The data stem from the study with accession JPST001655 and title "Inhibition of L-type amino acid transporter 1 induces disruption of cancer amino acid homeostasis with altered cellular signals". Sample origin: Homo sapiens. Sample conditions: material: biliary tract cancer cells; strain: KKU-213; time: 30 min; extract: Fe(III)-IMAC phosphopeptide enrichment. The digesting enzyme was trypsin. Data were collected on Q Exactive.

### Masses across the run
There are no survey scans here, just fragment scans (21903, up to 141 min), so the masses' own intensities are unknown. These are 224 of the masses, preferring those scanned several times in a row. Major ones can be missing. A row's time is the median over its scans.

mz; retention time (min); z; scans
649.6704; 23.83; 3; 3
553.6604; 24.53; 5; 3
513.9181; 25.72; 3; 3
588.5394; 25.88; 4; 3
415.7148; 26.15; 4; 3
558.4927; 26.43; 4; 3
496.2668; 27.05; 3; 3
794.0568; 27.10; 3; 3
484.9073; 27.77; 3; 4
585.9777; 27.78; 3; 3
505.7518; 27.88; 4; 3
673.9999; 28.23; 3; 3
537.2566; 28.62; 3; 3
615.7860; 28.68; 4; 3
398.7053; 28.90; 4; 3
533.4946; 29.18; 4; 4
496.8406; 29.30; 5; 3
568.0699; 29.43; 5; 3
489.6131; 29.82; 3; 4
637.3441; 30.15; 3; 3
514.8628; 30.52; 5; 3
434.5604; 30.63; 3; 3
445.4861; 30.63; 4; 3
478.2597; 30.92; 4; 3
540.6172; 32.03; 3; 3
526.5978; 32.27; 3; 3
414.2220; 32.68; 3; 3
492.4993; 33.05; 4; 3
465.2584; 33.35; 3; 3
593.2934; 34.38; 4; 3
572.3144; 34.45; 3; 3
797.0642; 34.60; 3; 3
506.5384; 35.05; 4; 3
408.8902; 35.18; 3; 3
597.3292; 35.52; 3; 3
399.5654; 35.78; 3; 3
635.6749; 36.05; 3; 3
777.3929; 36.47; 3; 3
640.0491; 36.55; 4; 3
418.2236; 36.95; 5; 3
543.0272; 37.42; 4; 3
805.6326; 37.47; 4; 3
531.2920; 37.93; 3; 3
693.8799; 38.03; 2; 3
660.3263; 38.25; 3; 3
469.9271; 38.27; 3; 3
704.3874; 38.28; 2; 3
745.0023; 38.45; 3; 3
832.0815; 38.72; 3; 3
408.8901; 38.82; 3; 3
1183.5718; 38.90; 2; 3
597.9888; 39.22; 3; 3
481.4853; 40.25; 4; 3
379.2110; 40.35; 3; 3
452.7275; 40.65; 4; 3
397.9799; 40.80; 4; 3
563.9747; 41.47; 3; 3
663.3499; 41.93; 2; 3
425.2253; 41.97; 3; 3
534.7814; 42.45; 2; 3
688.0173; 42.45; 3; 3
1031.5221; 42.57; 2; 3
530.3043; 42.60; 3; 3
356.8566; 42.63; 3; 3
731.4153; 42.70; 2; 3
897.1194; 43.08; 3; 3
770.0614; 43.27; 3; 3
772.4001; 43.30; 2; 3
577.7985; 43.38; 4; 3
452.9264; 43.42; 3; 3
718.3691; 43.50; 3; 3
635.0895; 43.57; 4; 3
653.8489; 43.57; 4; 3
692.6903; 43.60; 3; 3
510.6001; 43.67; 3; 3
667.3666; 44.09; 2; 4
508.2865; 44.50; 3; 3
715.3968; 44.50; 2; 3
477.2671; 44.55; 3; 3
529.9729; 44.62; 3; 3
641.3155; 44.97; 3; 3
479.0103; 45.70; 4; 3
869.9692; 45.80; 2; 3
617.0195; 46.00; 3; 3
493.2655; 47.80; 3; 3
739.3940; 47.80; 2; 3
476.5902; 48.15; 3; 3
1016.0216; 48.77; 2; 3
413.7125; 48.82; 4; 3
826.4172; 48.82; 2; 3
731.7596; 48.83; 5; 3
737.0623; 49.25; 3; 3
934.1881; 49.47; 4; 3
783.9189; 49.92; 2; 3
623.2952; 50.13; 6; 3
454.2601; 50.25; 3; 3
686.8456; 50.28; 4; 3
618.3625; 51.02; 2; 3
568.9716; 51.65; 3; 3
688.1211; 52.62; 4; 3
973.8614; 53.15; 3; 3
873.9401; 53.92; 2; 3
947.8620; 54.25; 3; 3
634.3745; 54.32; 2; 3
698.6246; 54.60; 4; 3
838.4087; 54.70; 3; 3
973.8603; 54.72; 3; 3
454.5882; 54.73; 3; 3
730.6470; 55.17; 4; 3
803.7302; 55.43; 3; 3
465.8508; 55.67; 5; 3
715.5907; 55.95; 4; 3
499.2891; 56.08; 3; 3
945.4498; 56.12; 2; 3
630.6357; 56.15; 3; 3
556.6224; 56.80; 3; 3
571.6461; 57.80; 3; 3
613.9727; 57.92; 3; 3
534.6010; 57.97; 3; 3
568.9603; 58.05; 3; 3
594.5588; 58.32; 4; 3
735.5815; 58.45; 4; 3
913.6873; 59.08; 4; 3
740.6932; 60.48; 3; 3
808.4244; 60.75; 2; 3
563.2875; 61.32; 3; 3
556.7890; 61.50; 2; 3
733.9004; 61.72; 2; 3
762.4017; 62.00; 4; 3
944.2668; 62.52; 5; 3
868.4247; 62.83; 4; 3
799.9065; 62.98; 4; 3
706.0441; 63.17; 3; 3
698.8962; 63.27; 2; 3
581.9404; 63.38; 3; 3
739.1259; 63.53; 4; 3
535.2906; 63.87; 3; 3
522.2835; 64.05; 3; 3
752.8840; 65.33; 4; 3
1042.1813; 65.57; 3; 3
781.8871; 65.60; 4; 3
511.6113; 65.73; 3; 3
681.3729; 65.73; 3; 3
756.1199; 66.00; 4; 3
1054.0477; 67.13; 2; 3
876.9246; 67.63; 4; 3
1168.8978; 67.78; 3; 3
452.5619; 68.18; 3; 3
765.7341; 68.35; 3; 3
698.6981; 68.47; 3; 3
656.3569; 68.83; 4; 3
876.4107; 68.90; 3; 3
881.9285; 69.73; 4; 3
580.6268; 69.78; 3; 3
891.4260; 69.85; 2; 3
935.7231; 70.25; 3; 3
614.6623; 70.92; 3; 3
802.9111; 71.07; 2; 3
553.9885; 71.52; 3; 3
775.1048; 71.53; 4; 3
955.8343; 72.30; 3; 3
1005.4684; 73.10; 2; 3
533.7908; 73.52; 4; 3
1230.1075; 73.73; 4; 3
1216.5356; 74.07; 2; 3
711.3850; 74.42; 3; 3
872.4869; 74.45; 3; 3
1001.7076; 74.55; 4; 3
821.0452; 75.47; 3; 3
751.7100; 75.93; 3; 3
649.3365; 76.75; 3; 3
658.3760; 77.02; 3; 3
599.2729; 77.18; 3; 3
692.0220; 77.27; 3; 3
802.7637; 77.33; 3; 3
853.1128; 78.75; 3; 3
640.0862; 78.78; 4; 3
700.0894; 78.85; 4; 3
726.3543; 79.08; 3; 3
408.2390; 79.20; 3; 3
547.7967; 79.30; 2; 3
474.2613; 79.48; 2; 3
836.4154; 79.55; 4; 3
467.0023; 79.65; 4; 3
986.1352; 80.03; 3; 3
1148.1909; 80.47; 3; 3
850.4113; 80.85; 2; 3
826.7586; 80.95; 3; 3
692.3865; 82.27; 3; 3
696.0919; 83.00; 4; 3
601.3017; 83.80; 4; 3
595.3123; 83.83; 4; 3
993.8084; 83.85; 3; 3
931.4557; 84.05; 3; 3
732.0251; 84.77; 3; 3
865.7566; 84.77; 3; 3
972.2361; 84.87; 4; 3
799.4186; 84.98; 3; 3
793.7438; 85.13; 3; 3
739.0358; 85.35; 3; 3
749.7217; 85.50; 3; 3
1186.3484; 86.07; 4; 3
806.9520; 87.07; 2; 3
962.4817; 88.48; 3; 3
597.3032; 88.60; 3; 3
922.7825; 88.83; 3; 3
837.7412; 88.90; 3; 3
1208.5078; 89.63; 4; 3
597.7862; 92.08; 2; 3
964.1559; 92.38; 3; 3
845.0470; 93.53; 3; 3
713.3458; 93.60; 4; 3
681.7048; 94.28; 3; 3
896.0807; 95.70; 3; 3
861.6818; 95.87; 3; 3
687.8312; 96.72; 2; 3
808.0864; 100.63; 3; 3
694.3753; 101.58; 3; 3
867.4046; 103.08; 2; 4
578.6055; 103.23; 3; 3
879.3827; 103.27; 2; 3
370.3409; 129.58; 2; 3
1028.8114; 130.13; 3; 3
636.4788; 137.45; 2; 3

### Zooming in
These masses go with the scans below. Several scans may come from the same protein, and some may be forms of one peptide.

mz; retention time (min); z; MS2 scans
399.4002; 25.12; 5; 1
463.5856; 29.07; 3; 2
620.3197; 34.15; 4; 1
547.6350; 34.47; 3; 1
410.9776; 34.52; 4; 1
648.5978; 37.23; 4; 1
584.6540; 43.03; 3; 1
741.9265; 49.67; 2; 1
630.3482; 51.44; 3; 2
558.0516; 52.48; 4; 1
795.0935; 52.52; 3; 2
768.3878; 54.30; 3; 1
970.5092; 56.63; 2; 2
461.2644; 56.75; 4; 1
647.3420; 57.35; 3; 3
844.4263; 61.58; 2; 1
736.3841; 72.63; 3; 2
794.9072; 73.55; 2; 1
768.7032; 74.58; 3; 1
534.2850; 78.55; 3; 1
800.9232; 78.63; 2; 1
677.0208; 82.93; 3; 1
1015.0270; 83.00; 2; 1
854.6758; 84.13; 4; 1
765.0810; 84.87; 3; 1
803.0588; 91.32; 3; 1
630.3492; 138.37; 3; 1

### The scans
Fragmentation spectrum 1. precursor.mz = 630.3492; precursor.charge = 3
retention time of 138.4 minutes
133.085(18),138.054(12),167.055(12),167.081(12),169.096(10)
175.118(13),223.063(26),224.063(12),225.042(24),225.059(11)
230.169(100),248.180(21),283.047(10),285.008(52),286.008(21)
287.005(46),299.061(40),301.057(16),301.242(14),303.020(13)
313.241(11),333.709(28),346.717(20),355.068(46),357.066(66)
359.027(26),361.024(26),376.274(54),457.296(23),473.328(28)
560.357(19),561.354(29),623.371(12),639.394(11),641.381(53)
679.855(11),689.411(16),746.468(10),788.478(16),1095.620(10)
Top hit: (tmt)-VQTT(ph)PPPAVQGQK(tmt)
Estimated probability: 75%
Other possibilities: (tmt)-VQT(ph)TPPPAVQGQK(tmt) (20%)
Source protein: AP2-associated protein kinase 1 (AAK1, Q2M2I8)
Peak assignments (top candidate): {"y1": 376.274, "y3": 561.354, "y4": 689.411, "y5": 788.478, "b2": 457.296, "b4-H3PO4": 641.381, "a1": 301.242, "whole tag": 230.169}

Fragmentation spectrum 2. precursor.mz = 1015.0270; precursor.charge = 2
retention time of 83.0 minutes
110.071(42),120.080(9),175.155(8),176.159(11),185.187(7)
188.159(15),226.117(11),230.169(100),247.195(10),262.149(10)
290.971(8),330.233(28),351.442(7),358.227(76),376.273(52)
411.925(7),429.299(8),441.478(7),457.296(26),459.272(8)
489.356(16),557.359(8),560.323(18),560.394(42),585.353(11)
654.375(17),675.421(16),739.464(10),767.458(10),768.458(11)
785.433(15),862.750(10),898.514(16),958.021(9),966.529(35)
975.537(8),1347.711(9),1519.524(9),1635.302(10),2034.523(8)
Top hit: (tmt)-QVQS(ph)LTC(cam)EVDALK(tmt)
Estimated probability: 90%
Other possibilities: (tmt)-QVQSLT(ph)C(cam)EVDALK(tmt) (5%)
Source protein: Vimentin (VIM, P08670)
Peak assignments (top candidate): {"y1": 376.273, "y2": 489.356, "y3": 560.394, "y4": 675.421, "b1": 358.227, "b2": 457.296, "b3": 585.353, "b4-H3PO4": 654.375, "b5-H3PO4": 767.458, "a1": 330.233, "a2": 429.299, "a3": 557.359, "whole tag": 230.169}

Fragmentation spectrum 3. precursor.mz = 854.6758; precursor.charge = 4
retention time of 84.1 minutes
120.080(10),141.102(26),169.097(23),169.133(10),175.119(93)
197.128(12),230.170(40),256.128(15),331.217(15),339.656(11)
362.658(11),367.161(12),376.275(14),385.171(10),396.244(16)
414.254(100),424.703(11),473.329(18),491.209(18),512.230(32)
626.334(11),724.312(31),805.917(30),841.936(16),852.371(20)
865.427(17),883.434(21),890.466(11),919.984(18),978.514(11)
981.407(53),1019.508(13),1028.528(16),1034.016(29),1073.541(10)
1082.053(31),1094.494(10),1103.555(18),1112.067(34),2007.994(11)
Top hit: (tmt)-TT(ph)PDQELVPASEPVWERPWSVEEIRR
Estimated probability: 85%
Other possibilities: (tmt)-T(ph)TPDQELVPASEPVWERPWSVEEIRR (5%)
Source protein: WASH complex subunit 2C (WASHC2C, Q9Y4E1)
Peak assignments (top candidate): {"y1": 175.119, "y14^2": 919.984, "y18^2": 1112.067, "b1": 331.217, "b2": 512.230, "b4": 724.312, "b5": 852.371, "b6": 981.407, "b7": 1094.494, "y16-NH3^2": 1019.508, "y18-NH3^2": 1103.555, "b2-H3PO4": 414.254, "b4-H3PO4": 626.334, "b6-H3PO4": 883.434, "internal PA-CO": 141.102, "internal PA": 169.097, "internal VP-CO": 169.133, "internal VP": 197.128, "internal PAS": 256.128, "internal PASE": 385.171, "whole tag": 230.170}

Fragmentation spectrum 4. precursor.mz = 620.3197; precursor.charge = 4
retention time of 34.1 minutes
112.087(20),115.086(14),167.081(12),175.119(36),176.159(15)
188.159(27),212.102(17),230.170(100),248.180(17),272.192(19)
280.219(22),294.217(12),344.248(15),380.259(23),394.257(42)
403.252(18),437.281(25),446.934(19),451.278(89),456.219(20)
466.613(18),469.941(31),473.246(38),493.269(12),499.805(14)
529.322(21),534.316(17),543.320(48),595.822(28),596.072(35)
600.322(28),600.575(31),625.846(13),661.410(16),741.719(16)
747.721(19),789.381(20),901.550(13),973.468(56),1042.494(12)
Top hit: (tmt)-K(tmt)AENPSPRS(ph)PSSQTPNSR
Estimated probability: 85%
Other possibilities: (tmt)-K(tmt)AENPS(ph)PRSPSSQTPNSR (15%)
Source protein: Denticleless protein homolog (DTL, Q9NZJ0)
Peak assignments (top candidate): {"y1": 175.119, "y4": 473.246, "y7": 789.381, "y9": 973.468, "b1^2": 294.217, "b3^2": 394.257, "b4": 901.550, "b4^2": 451.278, "b5^2": 499.805, "b6^2": 543.320, "b8^3": 446.934, "y4-NH3": 456.219, "y10-H3PO4": 1042.494, "b6-H2O^2": 534.316, "precursor-H3PO4^4": 595.822, "internal NP": 212.102, "R-NH3 immonium": 112.087, "whole tag": 230.170, "precursor-H3PO4^4 13C": 596.072}

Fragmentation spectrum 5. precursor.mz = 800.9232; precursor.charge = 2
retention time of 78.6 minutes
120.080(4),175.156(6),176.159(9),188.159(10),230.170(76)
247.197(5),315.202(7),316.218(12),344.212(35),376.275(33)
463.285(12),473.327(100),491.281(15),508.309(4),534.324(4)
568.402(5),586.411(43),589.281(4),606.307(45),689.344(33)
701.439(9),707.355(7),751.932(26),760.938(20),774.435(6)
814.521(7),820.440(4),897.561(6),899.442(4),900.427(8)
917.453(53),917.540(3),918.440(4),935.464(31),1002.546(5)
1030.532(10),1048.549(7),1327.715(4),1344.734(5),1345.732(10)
Top hit: (tmt)-NFDT(ph)LDLPK(tmt)
Estimated probability: 99%
Source protein: Splicing regulator ARVCF (ARVCF, O00192)
Peak assignments: {"y1": 376.275, "y2": 473.327, "y3": 586.411, "y4": 701.439, "y5": 814.521, "b1": 344.212, "b2": 491.281, "b3": 606.307, "y3-H2O": 568.402, "y6-H3PO4": 897.561, "b3-NH3": 589.281, "b4-H3PO4": 689.344, "b6-H3PO4": 917.453, "b7-H3PO4": 1030.532, "a1": 316.218, "a2": 463.285, "precursor-H3PO4^2": 751.932, "F immonium": 120.080, "whole tag": 230.170}

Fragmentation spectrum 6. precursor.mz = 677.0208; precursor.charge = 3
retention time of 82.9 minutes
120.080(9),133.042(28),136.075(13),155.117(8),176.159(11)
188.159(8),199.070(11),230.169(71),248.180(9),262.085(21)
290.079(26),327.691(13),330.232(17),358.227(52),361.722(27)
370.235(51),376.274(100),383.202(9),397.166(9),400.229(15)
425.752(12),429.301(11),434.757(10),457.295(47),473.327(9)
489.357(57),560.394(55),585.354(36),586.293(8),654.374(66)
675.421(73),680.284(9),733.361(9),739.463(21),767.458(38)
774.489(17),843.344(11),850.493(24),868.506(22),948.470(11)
The same neutral mass as scan 2, at another charge and at about the same time. Recurring here: that scan's b1, b2, b3, y1, y2, y3 and y4.
Top hit: (tmt)-QVQS(ph)LTC(cam)EVDALK(tmt)
Estimated probability: 99%
Source protein: Vimentin (VIM, P08670)
Peak assignments: {"y1": 376.274, "y2": 489.357, "y3": 560.394, "y4": 675.421, "y5": 774.489, "b1": 358.227, "b2": 457.295, "b3": 585.354, "b4-H3PO4": 654.374, "b5-H3PO4": 767.458, "b6-H3PO4": 868.506, "b6-H2O": 948.470, "a1": 330.232, "a2": 429.301, "internal TC(cam)": 262.085, "internal C(cam)E": 290.079, "C(cam) immonium": 133.042, "whole tag": 230.169}

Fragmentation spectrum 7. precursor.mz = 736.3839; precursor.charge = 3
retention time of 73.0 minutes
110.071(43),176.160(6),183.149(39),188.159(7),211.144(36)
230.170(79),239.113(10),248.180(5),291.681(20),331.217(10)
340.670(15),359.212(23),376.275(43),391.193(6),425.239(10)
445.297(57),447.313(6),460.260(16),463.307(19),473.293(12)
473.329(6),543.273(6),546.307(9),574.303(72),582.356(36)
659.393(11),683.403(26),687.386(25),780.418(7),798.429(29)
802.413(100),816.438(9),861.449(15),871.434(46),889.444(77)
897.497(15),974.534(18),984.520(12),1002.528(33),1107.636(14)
Top hit: (tmt)-ETNLDSLPLVDTHS(ph)K(tmt)
Estimated probability: 99%
Source protein: Vimentin (VIM, P08670)
Peak assignments: {"y1": 376.275, "y2": 543.273, "y3^2": 340.670, "y4^2": 391.193, "b1": 359.212, "b2": 460.260, "b3": 574.303, "b4": 687.386, "b5": 802.413, "b6": 889.444, "b7": 1002.528, "y2-H3PO4": 445.297, "y3-H3PO4": 582.356, "y3-H3PO4^2": 291.681, "y4-H3PO4": 683.403, "y5-H3PO4": 798.429, "y6-H3PO4": 897.497, "y8-H3PO4": 1107.636, "b6-H2O": 871.434, "b7-H2O": 984.520, "a1": 331.217, "a3": 546.307, "a4": 659.393, "a6": 861.449, "a7": 974.534, "internal LP-CO": 183.149, "internal LP": 211.144, "internal TH": 239.113, "internal PLVD": 425.239, "H immonium": 110.071, "whole tag": 230.170}

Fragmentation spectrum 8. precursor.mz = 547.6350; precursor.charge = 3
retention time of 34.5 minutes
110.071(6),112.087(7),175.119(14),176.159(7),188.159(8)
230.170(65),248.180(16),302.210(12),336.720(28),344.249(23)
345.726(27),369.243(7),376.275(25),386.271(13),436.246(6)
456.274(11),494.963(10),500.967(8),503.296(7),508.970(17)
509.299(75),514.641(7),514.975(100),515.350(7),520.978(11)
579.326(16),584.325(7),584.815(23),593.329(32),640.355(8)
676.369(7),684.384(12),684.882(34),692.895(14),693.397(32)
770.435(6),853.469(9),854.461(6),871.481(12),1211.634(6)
Top hit: (tmt)-RSPSVDS(ph)ARK(tmt)
Estimated probability: 90%
Source protein: Splicing regulator ARVCF (ARVCF, O00192)
Peak assignments: {"y1": 376.275, "y3^2": 302.210, "b1": 386.271, "b6": 871.481, "b6^2": 436.246, "y2-NH3": 515.350, "y4-H3PO4^2": 336.720, "y9-H3PO4^2": 579.326, "b2-NH3": 456.274, "b4-NH3": 640.355, "b6-H2O": 853.469, "b6-NH3": 854.461, "b9-H3PO4^2": 584.325, "precursor-H3PO4^3": 514.975, "R-NH3 immonium": 112.087, "whole tag": 230.170}

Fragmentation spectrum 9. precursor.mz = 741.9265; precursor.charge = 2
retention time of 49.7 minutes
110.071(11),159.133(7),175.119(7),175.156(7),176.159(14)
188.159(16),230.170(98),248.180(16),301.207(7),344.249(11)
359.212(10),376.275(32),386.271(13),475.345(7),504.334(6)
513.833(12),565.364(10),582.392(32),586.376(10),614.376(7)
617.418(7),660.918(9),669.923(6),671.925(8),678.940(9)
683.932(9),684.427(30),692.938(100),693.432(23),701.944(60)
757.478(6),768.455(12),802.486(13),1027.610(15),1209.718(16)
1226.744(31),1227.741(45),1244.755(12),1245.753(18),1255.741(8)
Top hit: (tmt)-ELRGT(ph)LQK(tmt)
Estimated probability: 99%
Source protein: Splicing regulator ARVCF (ARVCF, O00192)
Peak assignments: {"y1": 376.275, "y2": 504.334, "y3": 617.418, "b1": 359.212, "y5-H3PO4": 757.478, "y7-H3PO4^2": 513.833, "b5-H3PO4": 768.455, "precursor-H3PO4^2": 692.938, "whole tag": 230.170}

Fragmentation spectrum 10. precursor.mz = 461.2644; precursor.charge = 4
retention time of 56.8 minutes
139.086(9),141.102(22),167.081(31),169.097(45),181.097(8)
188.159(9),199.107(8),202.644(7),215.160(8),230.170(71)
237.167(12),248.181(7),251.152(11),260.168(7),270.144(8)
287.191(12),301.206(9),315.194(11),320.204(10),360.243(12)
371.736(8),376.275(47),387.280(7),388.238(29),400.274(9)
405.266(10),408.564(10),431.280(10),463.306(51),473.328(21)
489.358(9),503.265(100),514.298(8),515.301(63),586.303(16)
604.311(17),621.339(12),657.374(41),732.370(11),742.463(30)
Top hit: (tmt)-GTDTQTPAVLS(-h2o)PSK(tmt)
Estimated probability: 85%
Source protein: 28S rRNA (cytosine(4447)-C(5))-methyltransferase (NOP2, P46087)
Peak assignments: {"y1": 376.275, "y2": 463.306, "y4^2": 315.194, "y5": 742.463, "y5^2": 371.736, "b1": 287.191, "b2": 388.238, "b3": 503.265, "b4": 604.311, "b5": 732.370, "b4-H2O": 586.303, "a2": 360.243, "internal S(-h2o)P-CO": 139.086, "internal PA-CO": 141.102, "internal S(-h2o)P": 167.081, "internal PA": 169.097, "internal TP-H2O": 181.097, "internal TP": 199.107, "internal TPA": 270.144, "whole tag": 230.170}

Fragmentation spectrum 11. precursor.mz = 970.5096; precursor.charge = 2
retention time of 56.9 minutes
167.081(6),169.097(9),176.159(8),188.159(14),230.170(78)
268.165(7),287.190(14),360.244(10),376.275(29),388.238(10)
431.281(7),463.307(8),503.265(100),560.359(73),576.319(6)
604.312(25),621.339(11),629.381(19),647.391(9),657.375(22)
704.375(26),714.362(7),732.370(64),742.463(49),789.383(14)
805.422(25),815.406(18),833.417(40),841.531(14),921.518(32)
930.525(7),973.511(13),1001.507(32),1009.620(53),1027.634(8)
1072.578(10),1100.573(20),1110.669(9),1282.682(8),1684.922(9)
Compared with scan 10, the neutral mass is about 97.98 Da heavier. Shared peaks include scan 10's b1, b2, b3, b4, b5, y1 and y2.
Top hit: (tmt)-GTDTQTPAVLS(ph)PSK(tmt)
Estimated probability: 99%
Source protein: 28S rRNA (cytosine(4447)-C(5))-methyltransferase (NOP2, P46087)
Peak assignments: {"y1": 376.275, "y2": 463.307, "y3": 560.359, "b1": 287.190, "b2": 388.238, "b3": 503.265, "b4": 604.312, "b5": 732.370, "b6": 833.417, "b8": 1001.507, "b9": 1100.573, "y4-H3PO4": 629.381, "y5-H3PO4": 742.463, "y6-H3PO4": 841.531, "y8-H3PO4": 1009.620, "y9-H3PO4": 1110.669, "b5-H2O": 714.362, "b6-H2O": 815.406, "b11-H3PO4": 1282.682, "a2": 360.244, "a4": 576.319, "a5": 704.375, "a6": 805.422, "a8": 973.511, "a9": 1072.578, "precursor-H3PO4^2": 921.518, "internal PA": 169.097, "internal PAV": 268.165, "whole tag": 230.170}

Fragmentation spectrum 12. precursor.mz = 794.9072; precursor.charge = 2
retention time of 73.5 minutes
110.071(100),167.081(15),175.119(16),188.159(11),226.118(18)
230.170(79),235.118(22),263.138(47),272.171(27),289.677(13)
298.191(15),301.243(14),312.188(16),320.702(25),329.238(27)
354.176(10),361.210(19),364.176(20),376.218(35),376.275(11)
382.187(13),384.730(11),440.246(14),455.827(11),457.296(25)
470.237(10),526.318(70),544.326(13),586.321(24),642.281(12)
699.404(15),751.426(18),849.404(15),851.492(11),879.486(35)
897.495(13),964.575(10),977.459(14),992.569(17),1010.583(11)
Top hit: (tmt)-VQS(ph)PQQIVHPF
Estimated probability: 99%
Source protein: Glutamine and serine-rich protein 1 (QSER1, Q2KHR3)
Peak assignments: {"y2": 263.138, "b1": 329.238, "b2": 457.296, "b5": 849.404, "b6": 977.459, "y3-H2O": 382.187, "b3-H3PO4": 526.318, "b5-H3PO4": 751.426, "b6-H3PO4": 879.486, "b7-H3PO4": 992.569, "a1": 301.243, "internal PQ": 226.118, "internal HP": 235.118, "internal PQQ": 354.176, "H immonium": 110.071, "whole tag": 230.170}

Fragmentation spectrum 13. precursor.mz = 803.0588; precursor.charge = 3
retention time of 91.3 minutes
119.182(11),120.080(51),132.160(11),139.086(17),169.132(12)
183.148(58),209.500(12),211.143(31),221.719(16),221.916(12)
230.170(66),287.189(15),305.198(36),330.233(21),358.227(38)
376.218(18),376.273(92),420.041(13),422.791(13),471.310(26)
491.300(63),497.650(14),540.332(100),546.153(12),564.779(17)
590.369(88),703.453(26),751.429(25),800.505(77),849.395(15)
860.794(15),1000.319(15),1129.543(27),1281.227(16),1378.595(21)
Top hit: (tmt)-GALS(ph)PGGFDDS(ph)TLPLVDK(tmt)
Estimated probability: 55%
Other possibilities: (tmt)-GALS(ph)PGGFDDST(ph)LPLVDK(tmt) (40%)
Source protein: Splicing regulator ARVCF (ARVCF, O00192)
Peak assignments (top candidate): {"y1": 376.273, "y2": 491.300, "y3": 590.369, "y4": 703.453, "y5": 800.505, "b1": 287.189, "b2": 358.227, "b3": 471.310, "b7": 849.395, "b4-H3PO4": 540.332, "b7-H3PO4": 751.429, "a2": 330.233, "internal LP-CO": 183.148, "internal LP": 211.143, "F immonium": 120.080, "whole tag": 230.170}

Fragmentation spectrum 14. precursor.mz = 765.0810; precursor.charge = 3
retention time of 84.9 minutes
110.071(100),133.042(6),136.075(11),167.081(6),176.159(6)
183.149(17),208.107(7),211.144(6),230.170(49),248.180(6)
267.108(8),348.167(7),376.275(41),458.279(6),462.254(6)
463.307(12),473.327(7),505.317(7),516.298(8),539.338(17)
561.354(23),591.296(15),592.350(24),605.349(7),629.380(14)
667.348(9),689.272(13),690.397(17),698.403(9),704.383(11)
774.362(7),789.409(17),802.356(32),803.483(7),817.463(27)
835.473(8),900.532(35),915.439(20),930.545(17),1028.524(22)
Top hit: (tmt)-S(ph)YEILLHEVPIEGQK(tmt)
Estimated probability: 99%
Source protein: Krev interaction trapped protein 1 (KRIT1, O00522)
Peak assignments: {"y1": 376.275, "y3": 561.354, "y4": 690.397, "y5": 803.483, "y6": 900.532, "b3": 689.272, "b4": 802.356, "b5": 915.439, "b6": 1028.524, "b2-H3PO4": 462.254, "b3-H3PO4": 591.296, "b4-H3PO4": 704.383, "b5-H3PO4": 817.463, "b6-H3PO4": 930.545, "a4": 774.362, "internal PI-CO": 183.149, "internal PI": 211.144, "internal HE": 267.108, "H immonium": 110.071, "Y immonium": 136.075, "whole tag": 230.170}

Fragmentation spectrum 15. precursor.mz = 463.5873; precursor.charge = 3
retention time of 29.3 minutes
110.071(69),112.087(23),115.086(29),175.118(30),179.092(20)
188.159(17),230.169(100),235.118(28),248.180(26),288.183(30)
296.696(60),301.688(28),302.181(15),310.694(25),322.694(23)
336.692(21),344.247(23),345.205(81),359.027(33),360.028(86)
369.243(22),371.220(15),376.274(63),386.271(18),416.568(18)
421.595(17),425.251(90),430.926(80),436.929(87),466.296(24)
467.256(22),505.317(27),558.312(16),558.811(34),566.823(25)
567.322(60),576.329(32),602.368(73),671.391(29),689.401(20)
Top hit: (tmt)-RPHS(ph)PEK(tmt)
Estimated probability: 99%
Source protein: Nuclear cap-binding protein subunit 3 (NCBP3, Q53F19)
Peak assignments: {"y1": 376.274, "y2": 505.317, "y3": 602.368, "y3^2": 301.688, "b1": 386.271, "b3^2": 310.694, "y4-H3PO4": 671.391, "b2-NH3": 466.296, "b3-NH3^2": 302.181, "b4-H3PO4": 689.401, "b4-H3PO4^2": 345.205, "precursor-H3PO4^3": 430.926, "H immonium": 110.071, "R-NH3 immonium": 112.087, "whole tag": 230.169}

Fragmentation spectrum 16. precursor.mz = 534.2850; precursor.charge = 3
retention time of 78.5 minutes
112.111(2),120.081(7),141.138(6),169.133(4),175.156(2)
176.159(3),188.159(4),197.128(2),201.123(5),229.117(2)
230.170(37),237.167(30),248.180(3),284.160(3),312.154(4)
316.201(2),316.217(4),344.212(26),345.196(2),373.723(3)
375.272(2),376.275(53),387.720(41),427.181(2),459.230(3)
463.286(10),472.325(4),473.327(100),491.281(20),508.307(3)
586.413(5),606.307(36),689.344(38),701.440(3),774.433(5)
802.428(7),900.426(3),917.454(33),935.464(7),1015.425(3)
Same neutral mass as scan 5, at another charge and at about the same time. Shared peaks include scan 5's b1, b2, b3, y1, y2, y3 and y4.
Top hit: (tmt)-NFDT(ph)LDLPK(tmt)
Estimated probability: 99%
Source protein: Splicing regulator ARVCF (ARVCF, O00192)
Peak assignments: {"y1": 376.275, "y2": 473.327, "y2^2": 237.167, "y3": 586.413, "y4": 701.440, "b1": 344.212, "b2": 491.281, "b3": 606.307, "b6": 1015.425, "b4-H3PO4": 689.344, "b5-H3PO4": 802.428, "b6-H3PO4": 917.454, "a1": 316.217, "a2": 463.286, "internal LD-CO": 201.123, "internal LD": 229.117, "F immonium": 120.081, "whole tag": 230.170}

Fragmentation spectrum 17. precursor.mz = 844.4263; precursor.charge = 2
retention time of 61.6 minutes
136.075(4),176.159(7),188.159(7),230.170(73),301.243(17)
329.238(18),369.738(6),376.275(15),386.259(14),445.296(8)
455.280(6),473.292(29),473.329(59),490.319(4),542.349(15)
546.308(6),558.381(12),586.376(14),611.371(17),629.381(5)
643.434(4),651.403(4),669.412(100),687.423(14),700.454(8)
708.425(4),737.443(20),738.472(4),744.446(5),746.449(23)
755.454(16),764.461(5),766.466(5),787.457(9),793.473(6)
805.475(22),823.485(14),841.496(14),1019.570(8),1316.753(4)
Top hit: (tmt)-VGSLT(ph)PPSS(ph)PK(tmt)
Estimated probability: 95%
Source protein: AP2-associated protein kinase 1 (AAK1, Q2M2I8)
Peak assignments: {"y1": 376.275, "y2": 473.329, "b1": 329.238, "b2": 386.259, "b3": 473.292, "b4": 586.376, "y3-H3PO4": 542.349, "y4-H3PO4": 629.381, "y6-H3PO4": 823.485, "b3-H2O": 455.280, "b5-H3PO4": 669.412, "b6-H3PO4": 766.466, "a1": 301.243, "a3": 445.296, "a4": 558.381, "whole tag": 230.170}

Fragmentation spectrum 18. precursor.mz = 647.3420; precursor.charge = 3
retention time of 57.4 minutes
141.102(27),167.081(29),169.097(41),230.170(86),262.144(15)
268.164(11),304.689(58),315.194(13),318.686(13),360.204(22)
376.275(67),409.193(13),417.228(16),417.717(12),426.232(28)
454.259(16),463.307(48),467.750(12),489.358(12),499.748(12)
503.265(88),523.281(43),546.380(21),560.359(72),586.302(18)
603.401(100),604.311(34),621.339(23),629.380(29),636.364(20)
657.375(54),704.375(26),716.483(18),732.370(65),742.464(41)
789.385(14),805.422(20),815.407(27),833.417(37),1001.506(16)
The same neutral mass as scan 11, at another charge and at about the same time. The peaks in common include scan 11's b3, b4, b5, b6, b8, y1, y2 and y3.
Top hit: (tmt)-GTDTQTPAVLS(ph)PSK(tmt)
Estimated probability: 99%
Source protein: 28S rRNA (cytosine(4447)-C(5))-methyltransferase (NOP2, P46087)
Peak assignments: {"y1": 376.275, "y2": 463.307, "y3": 560.359, "b3": 503.265, "b4": 604.311, "b5": 732.370, "b6": 833.417, "b8": 1001.506, "y4-H3PO4": 629.380, "y4-H3PO4^2": 315.194, "y5-H3PO4": 742.464, "b4-H2O": 586.302, "b6-H2O": 815.407, "a5": 704.375, "a6": 805.422, "internal PA-CO": 141.102, "internal PA": 169.097, "internal PAV": 268.164, "whole tag": 230.170}

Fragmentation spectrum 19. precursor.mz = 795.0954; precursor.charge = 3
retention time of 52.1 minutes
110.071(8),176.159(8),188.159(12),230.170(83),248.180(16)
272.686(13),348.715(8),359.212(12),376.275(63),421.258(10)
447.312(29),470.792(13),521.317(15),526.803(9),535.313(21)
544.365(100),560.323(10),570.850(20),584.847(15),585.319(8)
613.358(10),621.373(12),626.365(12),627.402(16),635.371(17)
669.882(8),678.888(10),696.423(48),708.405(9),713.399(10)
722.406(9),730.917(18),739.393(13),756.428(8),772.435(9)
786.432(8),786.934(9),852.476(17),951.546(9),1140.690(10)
Top hit: (tmt)-ESRPGLVTVTSSQST(ph)PAK(tmt)
Estimated probability: 95%
Source protein: Denticleless protein homolog (DTL, Q9NZJ0)
Peak assignments: {"y1": 376.275, "y2": 447.312, "y3": 544.365, "y3^2": 272.686, "b1": 359.212, "b8^2": 535.313, "b9^2": 584.847, "b10^2": 635.371, "b11^2": 678.888, "b12^2": 722.406, "b13^2": 786.432, "y4-H3PO4": 627.402, "b3-NH3": 585.319, "b5-NH3": 739.393, "b6-NH3": 852.476, "b7-NH3": 951.546, "b8-NH3^2": 526.803, "b10-H2O^2": 626.365, "b11-H2O^2": 669.882, "b12-H2O^2": 713.399, "whole tag": 230.170, "b13^2 13C": 786.934}

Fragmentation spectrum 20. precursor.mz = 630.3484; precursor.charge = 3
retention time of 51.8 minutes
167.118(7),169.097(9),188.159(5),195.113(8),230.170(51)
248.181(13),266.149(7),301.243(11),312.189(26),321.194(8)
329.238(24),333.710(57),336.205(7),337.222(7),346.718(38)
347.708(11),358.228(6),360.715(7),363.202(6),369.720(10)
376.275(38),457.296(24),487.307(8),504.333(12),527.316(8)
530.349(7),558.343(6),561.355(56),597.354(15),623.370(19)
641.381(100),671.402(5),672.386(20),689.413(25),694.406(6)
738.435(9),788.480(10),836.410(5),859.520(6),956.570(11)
Top hit: (tmt)-VQTT(ph)PPPAVQGQK(tmt)
Estimated probability: 98%
Source protein: AP2-associated protein kinase 1 (AAK1, Q2M2I8)
Peak assignments: {"y1": 376.275, "y2": 504.333, "y3": 561.355, "y4": 689.413, "y5": 788.480, "y6": 859.520, "y7": 956.570, "y8^2": 527.316, "b1": 329.238, "b2": 457.296, "b3": 558.343, "b5": 836.410, "y2-NH3": 487.307, "y4-H2O": 671.402, "y4-NH3": 672.386, "b4-H3PO4": 641.381, "b5-H3PO4": 738.435, "a1": 301.243, "a3": 530.349, "internal PP-CO": 167.118, "internal PA": 169.097, "internal PP": 195.113, "internal PPA": 266.149, "internal PPPA": 363.202, "whole tag": 230.170}

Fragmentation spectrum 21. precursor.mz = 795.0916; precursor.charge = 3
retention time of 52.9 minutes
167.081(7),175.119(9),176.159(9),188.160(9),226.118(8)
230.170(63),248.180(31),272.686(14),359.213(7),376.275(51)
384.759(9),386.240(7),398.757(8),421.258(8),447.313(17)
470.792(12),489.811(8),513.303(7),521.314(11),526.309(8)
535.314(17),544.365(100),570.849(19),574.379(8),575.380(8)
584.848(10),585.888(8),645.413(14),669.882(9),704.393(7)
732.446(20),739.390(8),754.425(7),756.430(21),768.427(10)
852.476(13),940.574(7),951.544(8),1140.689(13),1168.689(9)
Same precursor as scan 19. A modification may sit on another residue here, which would move the fragments between the two sites. Shared peaks include scan 19's b1, b8^2, b9^2, y1, y2, y3 and y3^2.
Top hit: (tmt)-ESRPGLVTVTS(ph)SQSTPAK(tmt)
Estimated probability: 65%
Other possibilities: (tmt)-ESRPGLVTVT(ph)SSQSTPAK(tmt) (25%); (tmt)-ESRPGLVTVTSS(ph)QSTPAK(tmt) (5%)
Source protein: Denticleless protein homolog (DTL, Q9NZJ0)
Peak assignments (top candidate): {"y1": 376.275, "y2": 447.313, "y3": 544.365, "y3^2": 272.686, "y4": 645.413, "y5": 732.446, "b1": 359.213, "b8^2": 535.314, "b9": 1168.689, "b9^2": 584.848, "b5-NH3": 739.390, "b6-NH3": 852.476, "b7-NH3": 951.544, "b8-H2O^2": 526.309, "b11-H3PO4^2": 669.882, "a9": 1140.689, "whole tag": 230.170}

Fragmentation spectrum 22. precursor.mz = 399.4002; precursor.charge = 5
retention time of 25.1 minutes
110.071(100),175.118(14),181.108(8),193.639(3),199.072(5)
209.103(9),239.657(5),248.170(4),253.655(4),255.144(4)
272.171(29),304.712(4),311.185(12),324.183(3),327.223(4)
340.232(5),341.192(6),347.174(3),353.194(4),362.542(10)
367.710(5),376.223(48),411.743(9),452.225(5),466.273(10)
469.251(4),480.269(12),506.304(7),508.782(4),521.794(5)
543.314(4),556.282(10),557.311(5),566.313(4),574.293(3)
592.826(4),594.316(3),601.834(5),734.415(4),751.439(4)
Top hit: (tmt)-RHLDAHTAAHSQS(ph)PR
Estimated probability: 95%
Source protein: Isoform 8 of SUN domain-containing protein 1 (SUN1, O94901-9)
Peak assignments: {"y1": 175.118, "y2": 272.171, "b1^2": 193.639, "b4": 751.439, "b4^2": 376.223, "b5^2": 411.743, "b6^2": 480.269, "b8^2": 566.313, "b9^2": 601.834, "y2-NH3": 255.144, "y3-H3PO4": 341.192, "y4-H3PO4": 469.251, "y5-H3PO4": 556.282, "y6-H3PO4^2": 347.174, "b2-NH3": 506.304, "b2-NH3^2": 253.655, "b4-NH3": 734.415, "b4-NH3^2": 367.710, "b7-H2O^2": 521.794, "b8-H2O^2": 557.311, "b9-H2O^2": 592.826, "internal AH-CO": 181.108, "internal AH": 209.103, "H immonium": 110.071}

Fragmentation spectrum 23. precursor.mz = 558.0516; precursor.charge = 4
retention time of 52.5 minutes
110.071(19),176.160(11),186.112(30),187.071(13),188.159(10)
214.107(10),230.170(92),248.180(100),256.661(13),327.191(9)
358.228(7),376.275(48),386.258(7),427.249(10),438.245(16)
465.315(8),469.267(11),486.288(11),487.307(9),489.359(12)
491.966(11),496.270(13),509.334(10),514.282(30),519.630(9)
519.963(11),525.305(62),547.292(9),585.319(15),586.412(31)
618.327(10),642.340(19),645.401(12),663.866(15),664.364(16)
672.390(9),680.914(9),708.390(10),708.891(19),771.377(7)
Top hit: (tmt)-GAS(ph)SAGEASEK(tmt)EPLK(tmt) as its M+1 isotope
Estimated probability: 75%
Other possibilities: (tmt)-GASS(ph)AGEASEK(tmt)EPLK(tmt) as its M+1 isotope (20%)
Source protein: Splicing regulator ARVCF (ARVCF, O00192)
Peak assignments (top candidate): {"y1": 376.275, "y2": 489.359, "y3": 586.412, "b2": 358.228, "b3-H3PO4": 427.249, "b4-H3PO4": 514.282, "b5-H3PO4": 585.319, "b6-H3PO4": 642.340, "b7-H3PO4": 771.377, "b11-H3PO4^2": 708.390, "whole tag": 230.170, "b11-H3PO4^2 13C": 708.891}

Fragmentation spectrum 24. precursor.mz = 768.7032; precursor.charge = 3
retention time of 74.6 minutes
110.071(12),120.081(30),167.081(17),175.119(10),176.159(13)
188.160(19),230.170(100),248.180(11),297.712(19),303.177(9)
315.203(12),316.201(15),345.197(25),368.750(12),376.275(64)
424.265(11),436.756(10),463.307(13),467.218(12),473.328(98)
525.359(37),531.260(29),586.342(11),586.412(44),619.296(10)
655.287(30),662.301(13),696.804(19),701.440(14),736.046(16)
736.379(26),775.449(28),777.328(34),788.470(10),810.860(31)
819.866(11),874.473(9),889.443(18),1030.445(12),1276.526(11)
Relative to scan 16, the neutral mass is about 703.25 Da heavier. Recurring here: scan 16's y1, y2, y3 and y4.
Top hit: (tmt)-DGEMDRNFDT(ph)LDLPK(tmt)
Estimated probability: 99%
Source protein: Splicing regulator ARVCF (ARVCF, O00192)
Peak assignments: {"y1": 376.275, "y2": 473.328, "y3": 586.412, "y4": 701.440, "b1": 345.197, "b3": 531.260, "b4": 662.301, "b5": 777.328, "b6^2": 467.218, "b9^2": 655.287, "b7-NH3": 1030.445, "b10-H3PO4^2": 696.804, "b12-H3PO4^2": 810.860, "precursor-H3PO4^3": 736.046, "F immonium": 120.081, "whole tag": 230.170, "precursor-H3PO4^3 13C": 736.379}

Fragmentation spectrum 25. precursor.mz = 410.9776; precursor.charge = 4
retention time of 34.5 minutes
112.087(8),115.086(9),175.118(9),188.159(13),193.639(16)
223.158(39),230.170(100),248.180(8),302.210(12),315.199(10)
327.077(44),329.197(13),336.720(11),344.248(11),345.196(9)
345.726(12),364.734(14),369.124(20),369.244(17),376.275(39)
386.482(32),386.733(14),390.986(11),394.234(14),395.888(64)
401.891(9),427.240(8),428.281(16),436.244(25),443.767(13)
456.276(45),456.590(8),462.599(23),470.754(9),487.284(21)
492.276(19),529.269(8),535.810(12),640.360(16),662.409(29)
Same neutral mass as scan 8, at another charge and at about the same time. Recurring here: scan 8's b6^2, y1 and y3^2.
Top hit: (tmt)-RSPSVDS(ph)ARK(tmt)
Estimated probability: 98%
Source protein: Splicing regulator ARVCF (ARVCF, O00192)
Peak assignments: {"y1": 376.275, "y3^2": 302.210, "b1^2": 193.639, "b4^2": 329.197, "b6^2": 436.244, "y4-H3PO4^2": 336.720, "y5-H3PO4^2": 394.234, "y6-H3PO4^2": 443.767, "y7-H3PO4^2": 487.284, "y8-H3PO4^2": 535.810, "b2-NH3": 456.276, "b4-NH3": 640.360, "b6-H2O^2": 427.240, "b7-H3PO4^2": 470.754, "precursor-H3PO4^4": 386.482, "R-NH3 immonium": 112.087, "whole tag": 230.170, "precursor-H3PO4^4 13C": 386.733}

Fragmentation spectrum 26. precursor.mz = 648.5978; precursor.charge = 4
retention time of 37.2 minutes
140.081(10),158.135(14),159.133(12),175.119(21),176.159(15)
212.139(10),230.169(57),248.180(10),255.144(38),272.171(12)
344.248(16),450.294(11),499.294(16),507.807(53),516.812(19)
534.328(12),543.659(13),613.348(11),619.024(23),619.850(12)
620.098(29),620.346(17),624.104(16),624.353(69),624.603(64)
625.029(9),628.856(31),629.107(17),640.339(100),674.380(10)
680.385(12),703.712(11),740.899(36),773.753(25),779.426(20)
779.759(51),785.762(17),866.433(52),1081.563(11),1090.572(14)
Top hit: unknown

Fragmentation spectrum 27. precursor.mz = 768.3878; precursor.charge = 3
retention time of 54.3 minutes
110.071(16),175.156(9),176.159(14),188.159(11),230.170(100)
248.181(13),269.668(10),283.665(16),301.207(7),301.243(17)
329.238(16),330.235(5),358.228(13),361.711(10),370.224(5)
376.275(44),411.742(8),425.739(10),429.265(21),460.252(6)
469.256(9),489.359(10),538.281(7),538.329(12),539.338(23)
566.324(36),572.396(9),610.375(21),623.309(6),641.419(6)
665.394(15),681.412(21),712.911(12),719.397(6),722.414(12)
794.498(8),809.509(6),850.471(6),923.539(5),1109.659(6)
Top hit: (tmt)-AQHVGQS(ph)SSSTELAAYK(tmt) as its M+1 isotope
Estimated probability: 25%
Other possibilities: (tmt)-AQHVGQSSS(ph)STELAAYK(tmt) as its M+1 isotope (25%); (tmt)-AQHVGQSS(ph)SSTELAAYK(tmt) as its M+1 isotope (20%); (tmt)-AQHVGQSSSS(ph)TELAAYK(tmt) as its M+1 isotope (20%)
Source protein: Carboxy-terminal domain RNA polymerase II polypeptide A small phosphatase 2 (CTDSP2, O14595)
Peak assignments (top candidate): {"y1": 376.275, "y2": 539.338, "y3": 610.375, "y4": 681.412, "y5": 794.498, "y6": 923.539, "b1": 301.207, "b2": 429.265, "b3": 566.324, "b3^2": 283.665, "b4": 665.394, "b5": 722.414, "b5^2": 361.711, "b6": 850.471, "b6^2": 425.739, "b7-H3PO4^2": 460.252, "a3": 538.329, "H immonium": 110.071, "whole tag": 230.170}

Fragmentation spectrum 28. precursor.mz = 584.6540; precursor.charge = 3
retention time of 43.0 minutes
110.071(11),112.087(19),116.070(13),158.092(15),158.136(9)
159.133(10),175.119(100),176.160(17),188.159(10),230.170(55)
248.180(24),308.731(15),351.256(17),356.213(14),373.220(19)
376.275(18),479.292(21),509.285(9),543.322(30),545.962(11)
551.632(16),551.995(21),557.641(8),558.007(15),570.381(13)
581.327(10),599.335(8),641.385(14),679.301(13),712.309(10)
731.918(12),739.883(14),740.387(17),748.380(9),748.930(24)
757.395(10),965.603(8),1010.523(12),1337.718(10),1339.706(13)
Top hit: (tmt)-GK(tmt)PSEQLT(ph)PTR
Estimated probability: 99%
Source protein: Genetic suppressor element 1 (GSE1, Q14687)
Peak assignments: {"y1": 175.119, "y3": 373.220, "b5^2": 479.292, "b6^2": 543.322, "y1-NH3": 158.092, "y9-H3PO4": 1010.523, "b8-H3PO4^2": 641.385, "precursor-H3PO4^3": 551.995, "R-NH3 immonium": 112.087, "whole tag": 230.170}

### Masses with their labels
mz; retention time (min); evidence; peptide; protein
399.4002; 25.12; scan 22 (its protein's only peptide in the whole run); (tmt)-RHLDAHTAAHSQS(ph)PR; SUN1 (rests on one peptide)
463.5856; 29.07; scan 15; (tmt)-RPHS(ph)PEK(tmt); NCBP3
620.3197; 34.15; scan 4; (tmt)-K(tmt)AENPSPRS(ph)PSSQTPNSR (site uncertain); DTL
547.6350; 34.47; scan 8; (tmt)-RSPSVDS(ph)ARK(tmt); ARVCF
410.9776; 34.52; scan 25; (tmt)-RSPSVDS(ph)ARK(tmt); ARVCF
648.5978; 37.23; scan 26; unknown; -
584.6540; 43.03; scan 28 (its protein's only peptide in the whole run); (tmt)-GK(tmt)PSEQLT(ph)PTR; GSE1 (rests on one peptide)
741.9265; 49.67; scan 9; (tmt)-ELRGT(ph)LQK(tmt); ARVCF
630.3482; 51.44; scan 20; (tmt)-VQTT(ph)PPPAVQGQK(tmt); AAK1
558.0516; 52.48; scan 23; (tmt)-GAS(ph)SAGEASEK(tmt)EPLK(tmt) as its M+1 isotope (site uncertain); ARVCF
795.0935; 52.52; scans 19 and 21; (tmt)-ESRPGLVTVTSSQST(ph)PAK(tmt); DTL
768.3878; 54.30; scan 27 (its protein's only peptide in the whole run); (tmt)-AQHVGQS(ph)SSSTELAAYK(tmt) as its M+1 isotope (site uncertain); CTDSP2 (rests on one peptide)
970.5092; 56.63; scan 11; (tmt)-GTDTQTPAVLS(ph)PSK(tmt); NOP2
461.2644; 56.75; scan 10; (tmt)-GTDTQTPAVLS(-h2o)PSK(tmt); NOP2
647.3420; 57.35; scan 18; (tmt)-GTDTQTPAVLS(ph)PSK(tmt); NOP2
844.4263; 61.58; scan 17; (tmt)-VGSLT(ph)PPSS(ph)PK(tmt); AAK1
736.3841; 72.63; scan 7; (tmt)-ETNLDSLPLVDTHS(ph)K(tmt); VIM
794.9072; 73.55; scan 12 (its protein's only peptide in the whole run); (tmt)-VQS(ph)PQQIVHPF; QSER1 (rests on one peptide)
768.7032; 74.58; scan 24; (tmt)-DGEMDRNFDT(ph)LDLPK(tmt); ARVCF
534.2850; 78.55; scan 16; (tmt)-NFDT(ph)LDLPK(tmt); ARVCF
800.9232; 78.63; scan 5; (tmt)-NFDT(ph)LDLPK(tmt); ARVCF
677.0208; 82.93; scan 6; (tmt)-QVQS(ph)LTC(cam)EVDALK(tmt); VIM
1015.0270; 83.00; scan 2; (tmt)-QVQS(ph)LTC(cam)EVDALK(tmt) (site uncertain); VIM
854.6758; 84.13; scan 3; (tmt)-TT(ph)PDQELVPASEPVWERPWSVEEIRR (site uncertain); WASHC2C
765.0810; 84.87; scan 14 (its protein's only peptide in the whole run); (tmt)-S(ph)YEILLHEVPIEGQK(tmt); KRIT1 (rests on one peptide)
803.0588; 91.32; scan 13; (tmt)-GALS(ph)PGGFDDS(ph)TLPLVDK(tmt) (site uncertain); ARVCF
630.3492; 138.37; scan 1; (tmt)-VQTT(ph)PPPAVQGQK(tmt) (site uncertain); AAK1

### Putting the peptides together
- Scans 1, 17 and 20: 2 peptides of AP2-associated protein kinase 1 (AAK1, Q2M2I8). These scans cover residues 603-626 of its 961 residues.
- Scans 2, 6 and 7: 2 peptides of Vimentin (VIM, P08670). These scans cover residues 322-334 and 425-439 of its 466 residues.
- Scans 4, 19 and 21: 2 peptides of Denticleless protein homolog (DTL, Q9NZJ0). These scans cover residues 415-432 and 671-688 of its 730 residues.
- Scans 5, 8, 9, 13, 16, 23, 24 and 25: 6 peptides of Splicing regulator ARVCF (ARVCF, O00192). These scans cover residues 342-351, 633-647, 834-841, 861-878 and 913-927 of its 962 residues.